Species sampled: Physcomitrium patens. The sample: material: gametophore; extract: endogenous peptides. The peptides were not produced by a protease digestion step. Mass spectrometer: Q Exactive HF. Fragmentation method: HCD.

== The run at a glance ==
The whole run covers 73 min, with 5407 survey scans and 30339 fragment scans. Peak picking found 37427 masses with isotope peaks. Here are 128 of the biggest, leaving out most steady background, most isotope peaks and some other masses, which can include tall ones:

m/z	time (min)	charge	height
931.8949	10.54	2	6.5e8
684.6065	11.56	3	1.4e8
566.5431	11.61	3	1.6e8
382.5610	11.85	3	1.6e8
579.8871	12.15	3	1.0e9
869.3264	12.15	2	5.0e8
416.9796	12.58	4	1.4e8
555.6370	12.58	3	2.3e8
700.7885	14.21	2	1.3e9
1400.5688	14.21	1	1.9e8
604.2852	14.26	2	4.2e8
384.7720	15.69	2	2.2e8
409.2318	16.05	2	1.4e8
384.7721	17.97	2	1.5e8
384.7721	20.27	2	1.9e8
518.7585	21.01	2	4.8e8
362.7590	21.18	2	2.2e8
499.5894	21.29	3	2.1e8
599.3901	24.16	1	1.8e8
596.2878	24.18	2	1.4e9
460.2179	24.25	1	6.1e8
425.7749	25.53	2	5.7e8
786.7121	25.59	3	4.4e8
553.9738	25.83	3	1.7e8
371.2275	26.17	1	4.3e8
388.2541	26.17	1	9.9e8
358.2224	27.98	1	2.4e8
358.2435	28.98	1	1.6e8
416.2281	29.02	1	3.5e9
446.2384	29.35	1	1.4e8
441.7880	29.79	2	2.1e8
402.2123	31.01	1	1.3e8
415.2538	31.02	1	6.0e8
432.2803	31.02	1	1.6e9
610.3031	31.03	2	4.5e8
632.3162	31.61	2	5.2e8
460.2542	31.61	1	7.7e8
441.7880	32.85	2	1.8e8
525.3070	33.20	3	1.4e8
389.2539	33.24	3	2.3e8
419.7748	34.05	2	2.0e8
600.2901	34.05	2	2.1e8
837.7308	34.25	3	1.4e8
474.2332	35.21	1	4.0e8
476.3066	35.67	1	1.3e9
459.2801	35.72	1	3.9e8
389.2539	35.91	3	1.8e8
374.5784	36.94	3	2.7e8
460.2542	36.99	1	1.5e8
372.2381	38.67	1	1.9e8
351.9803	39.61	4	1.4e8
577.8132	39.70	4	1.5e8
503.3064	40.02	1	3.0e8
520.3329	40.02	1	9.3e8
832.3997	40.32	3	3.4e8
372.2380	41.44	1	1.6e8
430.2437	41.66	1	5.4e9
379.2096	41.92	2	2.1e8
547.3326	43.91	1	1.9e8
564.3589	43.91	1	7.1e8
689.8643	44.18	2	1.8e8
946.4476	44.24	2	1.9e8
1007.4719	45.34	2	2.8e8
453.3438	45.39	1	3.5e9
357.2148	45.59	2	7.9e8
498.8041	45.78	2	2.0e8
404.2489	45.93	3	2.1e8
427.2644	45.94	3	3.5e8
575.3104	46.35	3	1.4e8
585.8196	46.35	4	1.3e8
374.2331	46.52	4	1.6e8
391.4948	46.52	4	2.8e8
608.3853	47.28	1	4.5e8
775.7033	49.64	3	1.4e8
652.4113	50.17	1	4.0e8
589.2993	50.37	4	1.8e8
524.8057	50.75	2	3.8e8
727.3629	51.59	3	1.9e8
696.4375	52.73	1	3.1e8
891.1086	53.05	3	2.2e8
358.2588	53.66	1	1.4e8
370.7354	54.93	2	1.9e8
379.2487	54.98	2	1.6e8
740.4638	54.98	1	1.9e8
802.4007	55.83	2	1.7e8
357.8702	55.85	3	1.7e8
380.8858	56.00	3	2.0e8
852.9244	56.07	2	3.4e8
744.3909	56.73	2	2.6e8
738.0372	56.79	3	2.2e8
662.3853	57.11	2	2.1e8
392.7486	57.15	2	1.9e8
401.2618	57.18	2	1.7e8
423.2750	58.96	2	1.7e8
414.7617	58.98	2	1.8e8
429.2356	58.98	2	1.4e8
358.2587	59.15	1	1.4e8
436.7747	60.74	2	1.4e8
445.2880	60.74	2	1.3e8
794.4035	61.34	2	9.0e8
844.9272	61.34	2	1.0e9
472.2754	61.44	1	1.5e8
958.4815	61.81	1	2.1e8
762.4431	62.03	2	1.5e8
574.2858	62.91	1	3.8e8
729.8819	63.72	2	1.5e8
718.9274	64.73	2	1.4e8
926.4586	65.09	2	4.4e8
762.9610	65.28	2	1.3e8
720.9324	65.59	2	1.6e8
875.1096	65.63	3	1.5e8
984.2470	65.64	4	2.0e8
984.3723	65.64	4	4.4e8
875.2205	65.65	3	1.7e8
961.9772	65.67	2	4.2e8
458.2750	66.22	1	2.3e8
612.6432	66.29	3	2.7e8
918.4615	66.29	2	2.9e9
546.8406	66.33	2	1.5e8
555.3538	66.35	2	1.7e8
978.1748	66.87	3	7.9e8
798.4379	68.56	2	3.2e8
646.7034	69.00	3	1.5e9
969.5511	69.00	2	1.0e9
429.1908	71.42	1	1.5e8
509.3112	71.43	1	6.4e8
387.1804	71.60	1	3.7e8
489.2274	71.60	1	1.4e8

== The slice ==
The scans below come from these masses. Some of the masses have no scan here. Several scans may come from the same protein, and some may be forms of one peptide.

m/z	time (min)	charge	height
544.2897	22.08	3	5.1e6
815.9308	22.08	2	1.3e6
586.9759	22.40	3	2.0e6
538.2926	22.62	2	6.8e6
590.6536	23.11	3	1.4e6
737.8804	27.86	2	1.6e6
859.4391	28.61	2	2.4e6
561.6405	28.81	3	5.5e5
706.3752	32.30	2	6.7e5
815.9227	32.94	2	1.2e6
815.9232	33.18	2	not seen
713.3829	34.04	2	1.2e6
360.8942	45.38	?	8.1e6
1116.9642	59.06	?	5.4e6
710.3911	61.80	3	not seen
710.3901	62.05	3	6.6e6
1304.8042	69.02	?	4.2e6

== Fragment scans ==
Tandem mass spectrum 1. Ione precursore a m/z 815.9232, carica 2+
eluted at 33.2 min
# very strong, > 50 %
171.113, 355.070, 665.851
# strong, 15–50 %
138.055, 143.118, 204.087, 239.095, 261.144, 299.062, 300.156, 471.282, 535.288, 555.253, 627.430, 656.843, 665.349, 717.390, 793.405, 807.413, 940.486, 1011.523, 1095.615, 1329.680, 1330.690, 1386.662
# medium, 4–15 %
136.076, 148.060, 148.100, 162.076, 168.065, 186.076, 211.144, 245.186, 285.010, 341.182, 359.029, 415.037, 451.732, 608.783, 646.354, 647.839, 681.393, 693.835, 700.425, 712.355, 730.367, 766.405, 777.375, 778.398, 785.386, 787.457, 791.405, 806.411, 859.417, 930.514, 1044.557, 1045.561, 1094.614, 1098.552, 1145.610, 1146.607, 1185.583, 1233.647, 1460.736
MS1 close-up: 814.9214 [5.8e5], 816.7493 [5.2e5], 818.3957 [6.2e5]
Marked peaks: 245.186 y2+ +LL, 1460.736 y15+, 171.113 b2+ +AV, 940.486 b9+, 1011.523 b10+ +A, 1098.552 b11+ +S, 1185.583 b12+ +S, 1386.662 b15+ +SGG, 693.835 b15++, 143.118 a2+, 807.413 p-NH3++
Leading candidate: AVPRTESAQASSSGGLL (confidence 90%)
Looks chimeric with: VAEPSTNTETKPLLE, 2+, precursor 814.92. Ions: 148.060 y1+, 261.144 y2+, 300.156 b3+, 471.282 y4+, 700.425 y6+, 930.514 y8+, 1044.557 y9+, 1145.610 y10+

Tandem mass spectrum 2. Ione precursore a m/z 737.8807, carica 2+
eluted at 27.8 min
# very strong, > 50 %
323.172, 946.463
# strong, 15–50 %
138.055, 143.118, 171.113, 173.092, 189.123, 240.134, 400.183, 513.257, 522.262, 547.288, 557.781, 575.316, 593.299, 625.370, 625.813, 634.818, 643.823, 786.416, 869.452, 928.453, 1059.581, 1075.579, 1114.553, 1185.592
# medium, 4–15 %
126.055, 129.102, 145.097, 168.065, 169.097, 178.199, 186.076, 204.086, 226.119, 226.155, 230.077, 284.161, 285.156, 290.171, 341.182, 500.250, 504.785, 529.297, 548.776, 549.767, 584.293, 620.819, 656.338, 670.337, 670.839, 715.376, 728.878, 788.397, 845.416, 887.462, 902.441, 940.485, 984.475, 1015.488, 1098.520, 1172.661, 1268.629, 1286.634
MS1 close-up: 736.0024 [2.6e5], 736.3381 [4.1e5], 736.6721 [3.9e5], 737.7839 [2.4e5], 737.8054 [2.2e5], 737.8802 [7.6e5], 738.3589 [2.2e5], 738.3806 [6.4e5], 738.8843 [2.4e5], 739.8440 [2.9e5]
Marked peaks: 189.123 y2+ +AV, 290.171 y3+ +T, 529.297 y6+ +PAA, 1075.579 y11+, 171.113 b2+ +AV, 285.156 b3+ +N, 400.183 b4+ +D, 788.397 b7+ +PKY, 845.416 b8+ +G, 946.463 b9+ +T, 522.262 b10++ +P, 1114.553 b11+ +A, 557.781 b11++, 1185.592 b12+ +A, 593.299 b12++, 1286.634 b13+ +T, 643.823 b13++, 928.453 b9-H2O+, 513.257 b10-H2O++, 548.776 b11-H2O++, 584.293 b12-H2O++, 1268.629 b13-H2O+, 634.818 b13-H2O++, 670.337 b14-H2O++, 143.118 a2+, 728.878 p-H2O++, 145.097 internal AT-CO, 169.097 internal PA, 173.092 internal AT, 226.155 internal PK, 230.077 internal ND, 240.134 internal PAA, 341.182 internal DPK, 547.288 internal PKYGT, 670.839 b14-H2O++ M+1
Leading candidate: AVNDPKYGTPAATAV (confidence 99%)

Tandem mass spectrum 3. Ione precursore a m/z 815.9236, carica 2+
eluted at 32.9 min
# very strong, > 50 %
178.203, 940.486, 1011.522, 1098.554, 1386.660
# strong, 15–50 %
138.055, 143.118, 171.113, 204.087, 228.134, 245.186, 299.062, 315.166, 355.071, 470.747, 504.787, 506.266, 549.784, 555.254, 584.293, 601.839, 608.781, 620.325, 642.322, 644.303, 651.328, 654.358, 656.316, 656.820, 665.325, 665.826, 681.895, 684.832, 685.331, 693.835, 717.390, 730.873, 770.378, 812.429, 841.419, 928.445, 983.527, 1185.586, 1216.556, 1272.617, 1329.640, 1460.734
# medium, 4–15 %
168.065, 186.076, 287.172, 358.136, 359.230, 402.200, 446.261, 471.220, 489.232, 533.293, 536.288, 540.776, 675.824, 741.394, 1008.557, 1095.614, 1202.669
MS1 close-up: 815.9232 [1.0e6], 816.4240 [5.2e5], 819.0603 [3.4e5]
Same precursor as scan 1 and at about the same time. Recurring here: scan 1's b9+, b10+, b11+, b12+, b15+, b15++, y2+ and y15+.
Marked peaks: 245.186 y2+ +LL, 359.230 y4+ +GG, 446.261 y5+ +S, 533.293 y6+ +S, 620.325 y7+ +S, 1460.734 y15+, 730.873 y15++, 171.113 b2+ +AV, 654.358 b6+, 741.394 b7+ +S, 812.429 b8+ +A, 940.486 b9+ +Q, 470.747 b9++, 1011.522 b10+ +A, 506.266 b10++, 1098.554 b11+ +S, 549.784 b11++, 1185.586 b12+ +S, 1272.617 b13+ +S, 1329.640 b14+ +G, 665.325 b14++, 1386.660 b15+ +G, 693.835 b15++, 540.776 b11-H2O++, 584.293 b12-H2O++, 656.316 b14-H2O++, 684.832 b15-H2O++, 143.118 a2+, 983.527 a10+, 228.134 internal GGL, 315.166 internal SGGL, 642.322 internal PRTESA, 656.820 b14-H2O++ M+1, 665.826 b14++ M+1, 685.331 b15-H2O++ M+1
Leading candidate: AVPRTESAQASSSGGLL (confidence 99%)

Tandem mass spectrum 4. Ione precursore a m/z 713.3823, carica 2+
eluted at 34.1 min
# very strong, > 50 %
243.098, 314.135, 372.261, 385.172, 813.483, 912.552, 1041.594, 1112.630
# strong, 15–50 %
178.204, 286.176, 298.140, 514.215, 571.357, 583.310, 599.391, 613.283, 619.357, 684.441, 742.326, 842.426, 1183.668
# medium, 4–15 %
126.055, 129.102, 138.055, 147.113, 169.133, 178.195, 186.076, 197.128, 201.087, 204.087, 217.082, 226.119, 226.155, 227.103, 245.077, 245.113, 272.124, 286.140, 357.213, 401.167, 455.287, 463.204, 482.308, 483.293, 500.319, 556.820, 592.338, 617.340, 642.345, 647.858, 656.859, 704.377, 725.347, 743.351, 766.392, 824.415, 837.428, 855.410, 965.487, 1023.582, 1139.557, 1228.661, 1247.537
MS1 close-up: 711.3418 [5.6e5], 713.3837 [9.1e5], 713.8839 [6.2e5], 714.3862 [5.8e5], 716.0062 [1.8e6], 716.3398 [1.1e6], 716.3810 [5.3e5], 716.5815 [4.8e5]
Marked peaks: 147.113 y1+ +K, 372.261 y3+ +PK, 500.319 y4+ +Q, 571.357 y5+ +A, 684.441 y6+ +I, 813.483 y7+ +E, 912.552 y8+ +V, 1041.594 y9+ +E, 1112.630 y10+ +A, 556.820 y10++, 1183.668 y11+ +A, 592.338 y11++, 656.859 y12++ +E, 243.098 b2+ +[Acetyl]-AE, 314.135 b3+ +A, 385.172 b4+ +A, 514.215 b5+ +E, 613.283 b6+ +V, 742.326 b7+ +E, 855.410 b8+ +I, 129.102 y1-H2O+, 482.308 y4-H2O+, 483.293 y4-NH3+, 1023.582 y9-H2O+, 647.858 y12-H2O++, 286.140 a3+, 704.377 p-H2O++, 201.087 internal EA, 226.119 internal QP, 226.155 internal PK, 272.124 internal EAA, 401.167 internal EAAE
Leading candidate: [Acetyl]-AEAAEVEIAQPKK (confidence 99%)

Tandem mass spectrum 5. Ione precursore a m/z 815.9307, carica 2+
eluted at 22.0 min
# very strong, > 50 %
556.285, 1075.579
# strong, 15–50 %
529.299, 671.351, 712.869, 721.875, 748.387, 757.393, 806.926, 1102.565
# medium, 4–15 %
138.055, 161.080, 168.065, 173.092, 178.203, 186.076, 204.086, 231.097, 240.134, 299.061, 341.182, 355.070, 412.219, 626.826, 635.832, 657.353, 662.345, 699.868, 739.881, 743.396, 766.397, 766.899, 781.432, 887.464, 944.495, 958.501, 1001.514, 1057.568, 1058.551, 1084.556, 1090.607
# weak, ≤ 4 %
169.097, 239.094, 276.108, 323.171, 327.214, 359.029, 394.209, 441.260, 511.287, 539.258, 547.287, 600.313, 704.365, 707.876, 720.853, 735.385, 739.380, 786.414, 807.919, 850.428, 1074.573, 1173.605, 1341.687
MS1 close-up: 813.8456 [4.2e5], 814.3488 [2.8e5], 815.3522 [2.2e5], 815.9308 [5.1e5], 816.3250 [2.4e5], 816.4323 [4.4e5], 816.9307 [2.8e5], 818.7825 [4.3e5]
Against scan 2, this peptide measures about 156.10 Da heavier. Shared peaks include scan 2's y6+ and y11+. Shifted by that mass: scan 2's b2+ to 327.214 (b3+ here), b3+ to 441.260 (b4+ here), b4+ to 556.285 (b5+ here), b7+ to 944.495 (b8+ here), b8+ to 1001.514 (b9+ here).
Marked peaks: 529.299 y6+, 850.428 y9+ +YGT, 1075.579 y11+ +PK, 327.214 b3+ +RAV, 441.260 b4+ +N, 556.285 b5+ +D, 781.432 b7+ +PK, 944.495 b8+ +Y, 1001.514 b9+ +G, 1102.565 b10+ +T, 600.313 b11++ +P, 635.832 b12++ +A, 1341.687 b13+ +A, 671.351 b13++, 721.875 b14++ +T, 757.393 b15++ +A, 511.287 y6-H2O+, 1057.568 y11-H2O+, 1058.551 y11-NH3+, 539.258 b5-NH3+, 1084.556 b10-H2O+, 626.826 b12-H2O++, 662.345 b13-H2O++, 712.869 b14-H2O++, 748.387 b15-H2O++, 1074.573 a10+, 806.926 p-H2O++, 169.097 internal PA, 173.092 internal AT, 240.134 internal PAA, 341.182 internal DPK, 412.219 internal PAATA, 547.287 internal PKYGT
Leading candidate: RAVNDPKYGTPAATAV (confidence 99%)

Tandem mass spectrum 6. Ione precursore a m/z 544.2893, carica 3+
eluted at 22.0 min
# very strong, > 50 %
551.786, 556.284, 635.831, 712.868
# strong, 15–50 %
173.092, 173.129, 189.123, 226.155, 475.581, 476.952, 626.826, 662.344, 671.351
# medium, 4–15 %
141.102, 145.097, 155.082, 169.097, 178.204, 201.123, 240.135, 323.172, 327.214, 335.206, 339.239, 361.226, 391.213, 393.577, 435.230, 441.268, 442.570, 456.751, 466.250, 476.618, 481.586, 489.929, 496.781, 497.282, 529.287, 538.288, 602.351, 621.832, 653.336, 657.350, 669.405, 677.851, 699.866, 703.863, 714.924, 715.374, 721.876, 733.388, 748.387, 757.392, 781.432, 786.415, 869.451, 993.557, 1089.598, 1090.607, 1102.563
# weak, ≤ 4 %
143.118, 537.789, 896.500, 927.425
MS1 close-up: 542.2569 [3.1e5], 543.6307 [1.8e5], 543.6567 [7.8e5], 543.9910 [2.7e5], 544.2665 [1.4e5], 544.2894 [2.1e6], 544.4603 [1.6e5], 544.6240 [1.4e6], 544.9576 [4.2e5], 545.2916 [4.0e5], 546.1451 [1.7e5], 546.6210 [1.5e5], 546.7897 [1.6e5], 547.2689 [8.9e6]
Same neutral mass as scan 5, at another charge and at about the same time. Shared peaks include scan 5's b3+, b5+, b7+, b10+, b12++, b13++, b14++ and b15++.
Marked peaks: 189.123 y2+ +AV, 538.288 y11++, 327.214 b3+ +RAV, 556.284 b5+ +ND, 653.336 b6+ +P, 781.432 b7+ +K, 1102.563 b10+ +YGT, 551.786 b10++, 635.831 b12++ +PA, 671.351 b13++ +A, 721.876 b14++ +T, 757.392 b15++ +A, 529.287 y11-H2O++, 626.826 b12-H2O++, 662.344 b13-H2O++, 712.868 b14-H2O++, 748.387 b15-H2O++, 141.102 internal PA-CO, 145.097 internal AT-CO, 155.082 internal AT-H2O, 169.097 internal PA, 173.092 internal AT, 226.155 internal PK, 240.135 internal PAA
Leading candidate: RAVNDPKYGTPAATAV (confidence 99%)

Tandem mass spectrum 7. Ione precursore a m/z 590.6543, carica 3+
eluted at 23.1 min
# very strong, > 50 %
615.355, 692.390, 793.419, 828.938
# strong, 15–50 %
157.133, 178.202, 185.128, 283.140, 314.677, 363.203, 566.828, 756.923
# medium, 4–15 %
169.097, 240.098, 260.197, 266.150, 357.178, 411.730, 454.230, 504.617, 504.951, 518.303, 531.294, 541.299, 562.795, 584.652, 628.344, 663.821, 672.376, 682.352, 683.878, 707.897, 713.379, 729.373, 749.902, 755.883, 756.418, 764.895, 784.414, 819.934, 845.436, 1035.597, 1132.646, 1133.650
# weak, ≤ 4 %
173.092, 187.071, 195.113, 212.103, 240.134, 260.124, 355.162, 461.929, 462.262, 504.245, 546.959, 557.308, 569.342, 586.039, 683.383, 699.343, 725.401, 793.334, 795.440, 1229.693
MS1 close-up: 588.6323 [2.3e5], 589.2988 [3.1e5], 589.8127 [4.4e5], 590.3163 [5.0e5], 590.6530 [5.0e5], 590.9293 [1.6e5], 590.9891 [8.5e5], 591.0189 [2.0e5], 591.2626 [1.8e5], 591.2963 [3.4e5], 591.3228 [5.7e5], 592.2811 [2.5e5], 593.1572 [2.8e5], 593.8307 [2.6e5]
Marked peaks: 1035.597 y8+, 518.303 y8++, 672.376 y12++, 729.373 y13++ +N, 764.895 y14++ +A, 793.419 y15++ +G, 828.938 y16++ +A, 185.128 b2+ +IA, 615.355 y5-H2O+, 784.414 y15-H2O++, 819.934 y16-H2O++, 157.133 a2+, 584.652 p-H2O+++
Leading candidate: IAGANGHGGVFRELLMK (confidence 85%)

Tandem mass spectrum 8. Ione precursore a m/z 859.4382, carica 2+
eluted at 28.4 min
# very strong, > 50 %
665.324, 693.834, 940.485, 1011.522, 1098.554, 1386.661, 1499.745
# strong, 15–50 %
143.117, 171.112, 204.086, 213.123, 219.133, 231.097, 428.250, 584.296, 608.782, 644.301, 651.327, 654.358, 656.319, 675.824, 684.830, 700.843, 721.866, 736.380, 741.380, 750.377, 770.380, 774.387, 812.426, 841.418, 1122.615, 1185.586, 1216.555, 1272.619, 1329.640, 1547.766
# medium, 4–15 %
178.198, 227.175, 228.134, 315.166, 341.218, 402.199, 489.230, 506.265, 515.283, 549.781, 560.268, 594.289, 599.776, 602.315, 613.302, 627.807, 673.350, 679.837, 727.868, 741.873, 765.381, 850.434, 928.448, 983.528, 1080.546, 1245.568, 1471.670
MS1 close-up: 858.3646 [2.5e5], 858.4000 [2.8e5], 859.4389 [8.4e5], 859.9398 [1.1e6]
Against scan 3, the neutral mass is about 87.03 Da heavier. The peaks in common include that scan's b11+, b11++, b12+, b13+, b14+, b14++, b15+ and b15++. Shifted by that mass, divided by the ion's charge: that scan's y15+ to 1547.766 (y16+ here), y15++ to 774.387 (y16++ here).
Marked peaks: 219.133 y2+ +LS, 1547.766 y16+, 774.387 y16++, 171.112 b2+ +AV, 654.358 b6+, 812.426 b8+ +SA, 940.485 b9+ +Q, 1011.522 b10+ +A, 506.265 b10++, 1098.554 b11+ +S, 549.781 b11++, 1185.586 b12+ +S, 1272.619 b13+ +S, 1329.640 b14+ +G, 665.324 b14++, 1386.661 b15+ +G, 693.834 b15++, 1499.745 b16+ +L, 750.377 b16++, 428.250 y5-H2O+, 515.283 y6-H2O+, 602.315 y7-H2O+, 765.381 y16-H2O++, 1080.546 b11-H2O+, 584.296 b12-H2O++, 627.807 b13-H2O++, 656.319 b14-H2O++, 684.830 b15-H2O++, 143.117 a2+, 983.528 a10+, 850.434 p-H2O++, 227.175 internal LL, 228.134 internal GGL, 231.097 internal TE, 315.166 internal SGGL, 341.218 internal GGLL
Leading candidate: AVPRTESAQASSSGGLLS (confidence 99%)

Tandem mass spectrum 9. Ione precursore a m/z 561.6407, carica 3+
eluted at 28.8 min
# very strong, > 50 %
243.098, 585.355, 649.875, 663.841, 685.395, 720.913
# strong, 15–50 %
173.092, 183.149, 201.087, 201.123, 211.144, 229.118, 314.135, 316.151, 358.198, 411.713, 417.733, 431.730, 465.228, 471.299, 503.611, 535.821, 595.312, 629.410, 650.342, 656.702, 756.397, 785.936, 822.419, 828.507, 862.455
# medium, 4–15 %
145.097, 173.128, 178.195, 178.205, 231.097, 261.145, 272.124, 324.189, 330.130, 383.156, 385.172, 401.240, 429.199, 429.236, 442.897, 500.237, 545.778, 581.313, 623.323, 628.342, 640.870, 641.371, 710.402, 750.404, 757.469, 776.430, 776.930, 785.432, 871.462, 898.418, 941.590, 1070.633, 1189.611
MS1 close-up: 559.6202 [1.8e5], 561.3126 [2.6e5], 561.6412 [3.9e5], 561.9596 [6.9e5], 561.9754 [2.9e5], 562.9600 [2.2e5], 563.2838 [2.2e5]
Compared with scan 4, the neutral mass is about 257.15 Da heavier. Shared peaks include that scan's b2+, b3+ and b4+. Shifted by that mass: scan 4's y3+ to 629.410 (y5+ here), y4+ to 757.469 (y6+ here), y5+ to 828.507 (y7+ here), y6+ to 941.590 (y8+ here), y7+ to 1070.633 (y9+ here).
Marked peaks: 629.410 y5+, 757.469 y6+ +Q, 828.507 y7+ +A, 941.590 y8+ +I, 471.299 y8++, 1070.633 y9+ +E, 535.821 y9++, 585.355 y10++ +V, 649.875 y11++ +E, 685.395 y12++ +A, 720.913 y13++ +A, 785.432 y14++ +E, 243.098 b2+ +[Acetyl]-AE, 314.135 b3+ +A, 385.172 b4+ +A, 640.870 y11-H2O++, 776.430 y14-H2O++, 201.087 internal EA, 201.123 internal EV-CO, 229.118 internal EV, 272.124 internal EAA, 429.199 internal AEVE, 641.371 y11-H2O++ M+1, 776.930 y14-H2O++ M+1, 785.936 y14++ M+1
Leading candidate: [Acetyl]-AEAAEVEIAQPKKRT (confidence 99%)
Looks chimeric with: TAAERVPHPMVHPLE, 3+, precursor 561.96. Ions: 173.092 b2+, 261.145 y2+, 358.198 y3+, 628.342 b6+, 822.419 y7+, 862.455 b8+, 1189.611 b11+

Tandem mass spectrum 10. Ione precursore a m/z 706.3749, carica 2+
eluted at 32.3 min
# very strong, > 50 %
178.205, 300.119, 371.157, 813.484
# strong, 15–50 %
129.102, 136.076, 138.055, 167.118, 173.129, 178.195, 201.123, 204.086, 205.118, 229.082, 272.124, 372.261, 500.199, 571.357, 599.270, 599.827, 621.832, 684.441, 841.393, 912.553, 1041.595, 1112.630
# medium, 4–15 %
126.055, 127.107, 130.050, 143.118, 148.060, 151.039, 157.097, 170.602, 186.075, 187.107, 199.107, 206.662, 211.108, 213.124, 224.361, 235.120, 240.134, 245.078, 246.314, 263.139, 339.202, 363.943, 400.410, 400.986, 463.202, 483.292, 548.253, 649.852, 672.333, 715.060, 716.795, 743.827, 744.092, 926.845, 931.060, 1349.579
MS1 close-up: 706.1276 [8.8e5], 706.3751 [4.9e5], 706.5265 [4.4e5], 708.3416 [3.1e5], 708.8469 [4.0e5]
Marked peaks: 372.261 y3+ +PKK, 571.357 y5+ +AQ, 684.441 y6+ +I, 813.484 y7+ +E, 912.553 y8+ +V, 1041.595 y9+ +E, 1112.630 y10+ +A, 649.852 y12++ +DA, 229.082 b2+ +[Acetyl]-AD, 300.119 b3+ +A, 371.157 b4+ +A, 500.199 b5+ +E, 599.270 b6+ +V, 841.393 b8+ +EI, 129.102 y1-H2O+, 483.292 y4-NH3+, 272.124 a3+
Leading candidate: [Acetyl]-ADAAEVEIAQPKK (confidence 99%)

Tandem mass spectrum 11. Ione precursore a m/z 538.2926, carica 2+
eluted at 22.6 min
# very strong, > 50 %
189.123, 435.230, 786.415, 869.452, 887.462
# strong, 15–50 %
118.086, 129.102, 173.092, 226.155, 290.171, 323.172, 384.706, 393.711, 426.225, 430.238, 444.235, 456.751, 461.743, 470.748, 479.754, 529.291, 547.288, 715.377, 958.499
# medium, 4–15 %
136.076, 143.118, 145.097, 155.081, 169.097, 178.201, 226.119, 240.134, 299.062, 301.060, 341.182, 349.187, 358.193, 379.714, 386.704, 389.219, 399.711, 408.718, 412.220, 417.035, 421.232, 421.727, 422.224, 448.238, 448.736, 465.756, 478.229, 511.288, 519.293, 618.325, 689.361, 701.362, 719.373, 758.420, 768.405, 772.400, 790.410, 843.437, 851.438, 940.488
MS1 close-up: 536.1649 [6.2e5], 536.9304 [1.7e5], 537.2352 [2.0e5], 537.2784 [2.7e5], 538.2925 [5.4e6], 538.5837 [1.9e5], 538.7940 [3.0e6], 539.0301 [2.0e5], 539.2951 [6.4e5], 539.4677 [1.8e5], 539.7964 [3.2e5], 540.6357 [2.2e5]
Compared with scan 2, the neutral mass is about 399.18 Da lighter. The peaks in common include scan 2's y2+ and y3+. Shifted by that mass, divided by the ion's charge: that scan's b7+ to 389.219 (b3+ here), b9+ to 547.288 (b5+ here), b11+ to 715.377 (b7+ here), b11++ to 358.193 (b7++ here), b12+ to 786.415 (b8+ here).
Marked peaks: 118.086 y1+ +V, 189.123 y2+ +A, 290.171 y3+ +T, 226.155 b2+ +PK, 389.219 b3+ +Y, 547.288 b5+ +GT, 715.377 b7+ +PA, 358.193 b7++, 786.415 b8+ +A, 393.711 b8++, 887.462 b9+ +T, 444.235 b9++, 958.499 b10+ +A, 479.754 b10++, 511.288 y6-H2O+, 349.187 b7-H2O++, 768.405 b8-H2O+, 384.706 b8-H2O++, 869.452 b9-H2O+, 435.230 b9-H2O++, 940.488 b10-H2O+, 470.748 b10-H2O++, 519.293 a5+, 758.420 a8+, 145.097 internal AT-CO, 155.081 internal AT-H2O, 169.097 internal PA, 173.092 internal AT, 240.134 internal PAA, 341.182 internal TPAA, 412.220 internal PAATA, 136.076 immonium Y
Leading candidate: PKYGTPAATAV (confidence 98%)

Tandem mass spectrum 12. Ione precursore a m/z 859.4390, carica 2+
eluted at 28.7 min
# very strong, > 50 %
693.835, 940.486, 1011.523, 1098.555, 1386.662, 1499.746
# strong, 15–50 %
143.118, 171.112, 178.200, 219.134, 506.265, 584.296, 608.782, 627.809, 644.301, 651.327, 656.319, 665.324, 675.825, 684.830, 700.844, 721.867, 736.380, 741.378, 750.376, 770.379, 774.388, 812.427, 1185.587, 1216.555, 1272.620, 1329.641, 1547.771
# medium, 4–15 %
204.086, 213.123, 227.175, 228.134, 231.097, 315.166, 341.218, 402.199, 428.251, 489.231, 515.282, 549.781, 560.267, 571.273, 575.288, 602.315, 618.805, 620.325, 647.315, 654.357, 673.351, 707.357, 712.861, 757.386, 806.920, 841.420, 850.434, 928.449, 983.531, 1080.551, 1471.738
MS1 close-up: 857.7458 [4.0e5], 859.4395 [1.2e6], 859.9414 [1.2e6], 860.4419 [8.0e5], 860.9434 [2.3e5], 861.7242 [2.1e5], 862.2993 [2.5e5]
Same precursor as scan 8 and at about the same time. Shared peaks include scan 8's b14++, b15+, b15++, b16+, b16++, y2+, y16+ and y16++.
Marked peaks: 219.134 y2+ +LS, 620.325 y7+, 707.357 y8+ +S, 1547.771 y16+, 774.388 y16++, 171.112 b2+ +AV, 654.357 b6+, 812.427 b8+ +SA, 940.486 b9+ +Q, 1011.523 b10+ +A, 506.265 b10++, 1098.555 b11+ +S, 549.781 b11++, 1185.587 b12+ +S, 1272.620 b13+ +S, 1329.641 b14+ +G, 665.324 b14++, 1386.662 b15+ +G, 693.835 b15++, 1499.746 b16+ +L, 750.376 b16++, 806.920 b17++ +L, 428.251 y5-H2O+, 515.282 y6-H2O+, 602.315 y7-H2O+, 1080.551 b11-H2O+, 584.296 b12-H2O++, 627.809 b13-H2O++, 656.319 b14-H2O++, 684.830 b15-H2O++, 143.118 a2+, 983.531 a10+, 850.434 p-H2O++, 227.175 internal LL, 228.134 internal GGL, 231.097 internal TE, 315.166 internal SGGL, 341.218 internal GGLL
Leading candidate: AVPRTESAQASSSGGLLS (confidence 99%)

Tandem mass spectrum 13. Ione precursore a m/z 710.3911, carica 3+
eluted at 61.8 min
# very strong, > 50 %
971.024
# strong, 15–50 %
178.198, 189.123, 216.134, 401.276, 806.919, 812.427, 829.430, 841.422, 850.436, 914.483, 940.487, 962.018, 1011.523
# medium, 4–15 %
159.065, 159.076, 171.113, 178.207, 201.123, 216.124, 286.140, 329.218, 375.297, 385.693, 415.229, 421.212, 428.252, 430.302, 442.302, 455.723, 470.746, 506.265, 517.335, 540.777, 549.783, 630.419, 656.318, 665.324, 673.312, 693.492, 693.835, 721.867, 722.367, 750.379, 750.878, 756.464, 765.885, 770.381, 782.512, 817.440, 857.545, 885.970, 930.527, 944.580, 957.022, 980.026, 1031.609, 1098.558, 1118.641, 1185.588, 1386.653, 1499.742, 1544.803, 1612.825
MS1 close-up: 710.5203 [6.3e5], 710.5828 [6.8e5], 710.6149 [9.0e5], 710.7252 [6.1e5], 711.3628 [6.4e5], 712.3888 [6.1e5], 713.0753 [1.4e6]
Against scan 12, the neutral mass is about 411.29 Da heavier. Shared peaks include scan 12's b11++, b12+, b14++, b15+, b15++, b16+, b16++ and b17++. Shifted by that mass, divided by the ion's charge: scan 12's y2+ to 630.419 (y6+ here), y7+ to 1031.609 (y11+ here), y8+ to 1118.641 (y12+ here), y16++ to 980.026 (y20++ here).
Marked peaks: 189.123 y2+ +LG, 430.302 y4+ +KL, 517.335 y5+ +S, 630.419 y6+ +L, 857.545 y9+ +GGL, 944.580 y10+ +S, 1031.609 y11+ +S, 1118.641 y12+ +S, 980.026 y20++, 171.113 b2+ +AV, 812.427 b8+, 940.487 b9+ +Q, 470.746 b9++, 1011.523 b10+ +A, 506.265 b10++, 1098.558 b11+ +S, 549.783 b11++, 1185.588 b12+ +S, 665.324 b14++ +SG, 1386.653 b15+ +G, 693.835 b15++, 1499.742 b16+ +L, 750.379 b16++, 1612.825 b17+ +L, 806.919 b17++, 850.436 b18++ +S, 914.483 b19++ +K, 971.024 b20++ +L, 782.512 y8-H2O+, 540.777 b11-H2O++, 656.318 b14-H2O++, 841.422 b18-H2O++, 962.018 b20-H2O++, 159.076 internal SA, 201.123 internal LS, 216.134 internal SK, 329.218 internal LSK, 442.302 internal LLSK, 750.878 b16++ M+1
Leading candidate: AVPRTESAQASSSGGLLSKLLG (confidence 99%)

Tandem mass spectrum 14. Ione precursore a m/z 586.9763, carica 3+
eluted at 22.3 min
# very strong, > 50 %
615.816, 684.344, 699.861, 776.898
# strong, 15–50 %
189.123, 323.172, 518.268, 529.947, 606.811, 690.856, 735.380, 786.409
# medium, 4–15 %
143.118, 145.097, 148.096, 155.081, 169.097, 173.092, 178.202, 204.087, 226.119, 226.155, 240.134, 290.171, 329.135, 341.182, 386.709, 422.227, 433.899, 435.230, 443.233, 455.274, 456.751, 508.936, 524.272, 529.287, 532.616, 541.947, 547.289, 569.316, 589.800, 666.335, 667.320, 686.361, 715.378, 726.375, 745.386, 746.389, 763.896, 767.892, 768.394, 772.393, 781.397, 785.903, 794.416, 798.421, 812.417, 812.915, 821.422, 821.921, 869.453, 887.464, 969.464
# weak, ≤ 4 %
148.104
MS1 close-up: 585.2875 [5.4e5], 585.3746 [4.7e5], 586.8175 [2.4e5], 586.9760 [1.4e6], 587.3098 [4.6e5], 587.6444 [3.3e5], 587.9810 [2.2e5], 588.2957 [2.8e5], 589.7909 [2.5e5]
Against scan 5, this peptide measures about 128.06 Da heavier. Moved by the same mass, divided by the ion's charge: scan 5's b3+ to 455.274 (b4+ here), b4+ to 569.316 (b5+ here), b5+ to 684.344 (b6+ here), b12++ to 699.861 (b13++ here), b13++ to 735.380 (b14++ here).
Marked peaks: 189.123 y2+ +AV, 290.171 y3+ +T, 455.274 b4+, 569.316 b5+ +N, 684.344 b6+ +D, 781.397 b7+ +P, 615.816 b11++, 699.861 b13++ +PA, 735.380 b14++ +A, 785.903 b15++ +T, 821.422 b16++ +A, 529.287 y11-H2O++, 666.335 b6-H2O+, 667.320 b6-NH3+, 606.811 b11-H2O++, 690.856 b13-H2O++, 726.375 b14-H2O++, 776.898 b15-H2O++, 812.417 b16-H2O++, 812.915 b16-NH3++, 145.097 internal AT-CO, 155.081 internal AT-H2O, 169.097 internal PA, 173.092 internal AT, 226.155 internal PK, 240.134 internal PAA, 341.182 internal DPK, 547.289 internal PKYGT, 821.921 b16++ M+1
Leading candidate: QRAVNDPKYGTPAATAV (confidence 99%)

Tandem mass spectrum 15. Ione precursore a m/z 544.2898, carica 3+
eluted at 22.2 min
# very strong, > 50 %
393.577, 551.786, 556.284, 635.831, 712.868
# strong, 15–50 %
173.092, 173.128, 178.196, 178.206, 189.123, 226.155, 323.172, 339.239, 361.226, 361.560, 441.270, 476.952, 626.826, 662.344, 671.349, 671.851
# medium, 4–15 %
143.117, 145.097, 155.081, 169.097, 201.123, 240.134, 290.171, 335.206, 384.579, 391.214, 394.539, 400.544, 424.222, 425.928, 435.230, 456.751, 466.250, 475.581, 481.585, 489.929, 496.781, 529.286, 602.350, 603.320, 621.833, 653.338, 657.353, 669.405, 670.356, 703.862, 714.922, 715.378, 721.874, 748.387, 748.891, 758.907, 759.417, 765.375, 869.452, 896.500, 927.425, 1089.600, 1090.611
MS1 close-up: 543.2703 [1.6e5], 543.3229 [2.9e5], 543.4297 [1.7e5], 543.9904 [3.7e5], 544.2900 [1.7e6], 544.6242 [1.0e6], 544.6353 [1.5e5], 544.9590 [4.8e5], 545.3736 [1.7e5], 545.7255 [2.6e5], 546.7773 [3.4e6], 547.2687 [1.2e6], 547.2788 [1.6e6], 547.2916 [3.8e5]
The same neutral mass as scan 5, in a different charge state and at about the same time. The peaks in common include scan 5's b5+, b12++, b13++ and b14++.
Marked peaks: 189.123 y2+ +AV, 290.171 y3+ +T, 556.284 b5+, 653.338 b6+ +P, 551.786 b10++, 635.831 b12++ +PA, 671.349 b13++ +A, 721.874 b14++ +T, 529.286 y11-H2O++, 626.826 b12-H2O++, 662.344 b13-H2O++, 712.868 b14-H2O++, 748.387 b15-H2O++, 145.097 internal AT-CO, 155.081 internal AT-H2O, 169.097 internal PA, 173.092 internal AT, 226.155 internal PK, 240.134 internal PAA, 671.851 b13++ M+1, 748.891 b15-H2O++ M+1
Leading candidate: RAVNDPKYGTPAATAV (confidence 90%)

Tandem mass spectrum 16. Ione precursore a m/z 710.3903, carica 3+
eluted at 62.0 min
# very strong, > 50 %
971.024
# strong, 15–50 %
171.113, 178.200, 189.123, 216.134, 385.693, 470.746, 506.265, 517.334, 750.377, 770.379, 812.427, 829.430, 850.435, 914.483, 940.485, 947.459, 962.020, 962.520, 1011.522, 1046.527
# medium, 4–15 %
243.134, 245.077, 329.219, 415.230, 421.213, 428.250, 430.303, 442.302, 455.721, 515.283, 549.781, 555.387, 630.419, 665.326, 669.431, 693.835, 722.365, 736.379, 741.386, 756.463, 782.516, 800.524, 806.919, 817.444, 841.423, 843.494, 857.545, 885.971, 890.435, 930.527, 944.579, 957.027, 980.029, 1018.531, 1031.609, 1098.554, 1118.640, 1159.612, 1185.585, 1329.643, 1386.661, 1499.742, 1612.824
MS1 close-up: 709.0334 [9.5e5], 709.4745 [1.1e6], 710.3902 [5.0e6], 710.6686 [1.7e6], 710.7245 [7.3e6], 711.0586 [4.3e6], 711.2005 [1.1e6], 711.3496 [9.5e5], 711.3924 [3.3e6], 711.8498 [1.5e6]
The same precursor as scan 13 and at about the same time. The peaks in common include scan 13's y4+, y5+, y6+, y9+, y10+, y11+, y12+ and y20++.
Marked peaks: 189.123 y2+ +LG, 430.303 y4+ +KL, 517.334 y5+ +S, 630.419 y6+ +L, 800.524 y8+ +GL, 857.545 y9+ +G, 944.579 y10+ +S, 1031.609 y11+ +S, 1118.640 y12+ +S, 980.029 y20++, 171.113 b2+ +AV, 741.386 b7+, 812.427 b8+ +A, 940.485 b9+ +Q, 470.746 b9++, 1011.522 b10+ +A, 506.265 b10++, 1098.554 b11+ +S, 549.781 b11++, 1185.585 b12+ +S, 1329.643 b14+ +SG, 665.326 b14++, 1386.661 b15+ +G, 693.835 b15++, 1499.742 b16+ +L, 750.377 b16++, 1612.824 b17+ +L, 806.919 b17++, 850.435 b18++ +S, 914.483 b19++ +K, 971.024 b20++ +L, 782.516 y8-H2O+, 841.423 b18-H2O++, 962.020 b20-H2O++, 216.134 internal SK, 329.219 internal LSK, 442.302 internal LLSK, 962.520 b20-H2O++ M+1
Leading candidate: AVPRTESAQASSSGGLLSKLLG (confidence 99%)

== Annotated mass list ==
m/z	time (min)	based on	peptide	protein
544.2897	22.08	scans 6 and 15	RAVNDPKYGTPAATAV	Uncharacterized protein (A9SPV7)
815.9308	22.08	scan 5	RAVNDPKYGTPAATAV	Uncharacterized protein (A9SPV7)
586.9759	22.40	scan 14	QRAVNDPKYGTPAATAV	Uncharacterized protein (A9SPV7)
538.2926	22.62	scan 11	PKYGTPAATAV	Uncharacterized protein (A9SPV7)
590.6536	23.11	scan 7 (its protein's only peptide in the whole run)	IAGANGHGGVFRELLMK	Uncharacterized protein (A9TM36) (rests on one peptide)
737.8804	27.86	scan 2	AVNDPKYGTPAATAV	Uncharacterized protein (A9SPV7)
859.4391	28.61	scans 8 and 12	AVPRTESAQASSSGGLLS	Alpha-MPP (A9SG19)
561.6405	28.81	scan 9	[Acetyl]-AEAAEVEIAQPKKRT	40S ribosomal protein S15 (A0A2K1JQ26)
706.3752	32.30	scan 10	[Acetyl]-ADAAEVEIAQPKK	a variant or close relative of 40S ribosomal protein S15 (A0A2K1JQ26)
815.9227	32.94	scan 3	AVPRTESAQASSSGGLL	Alpha-MPP (A9SG19)
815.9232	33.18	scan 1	AVPRTESAQASSSGGLL	Alpha-MPP (A9SG19)
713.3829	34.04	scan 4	[Acetyl]-AEAAEVEIAQPKK	40S ribosomal protein S15 (A0A2K1JQ26)
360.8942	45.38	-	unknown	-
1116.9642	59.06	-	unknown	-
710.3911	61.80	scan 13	AVPRTESAQASSSGGLLSKLLG	Alpha-MPP (A9SG19)
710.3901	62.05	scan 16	AVPRTESAQASSSGGLLSKLLG	Alpha-MPP (A9SG19)
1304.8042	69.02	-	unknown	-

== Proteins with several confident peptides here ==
- Scans 1, 3, 8, 12, 13 and 16: 3 peptides of Alpha-MPP (LOC112280315, A9SG19). These scans cover residues 32-53 of its 513 residues.
- Scans 2, 5, 6, 11, 14 and 15: 4 peptides of Uncharacterized protein (LOC112281375, A9SPV7). These scans cover residues 158-174 of its 174 residues.
- Scans 4, 9 and 10: 3 peptides of 40S ribosomal protein S15 (LOC112289623, A0A2K1JQ26) or of its close relatives.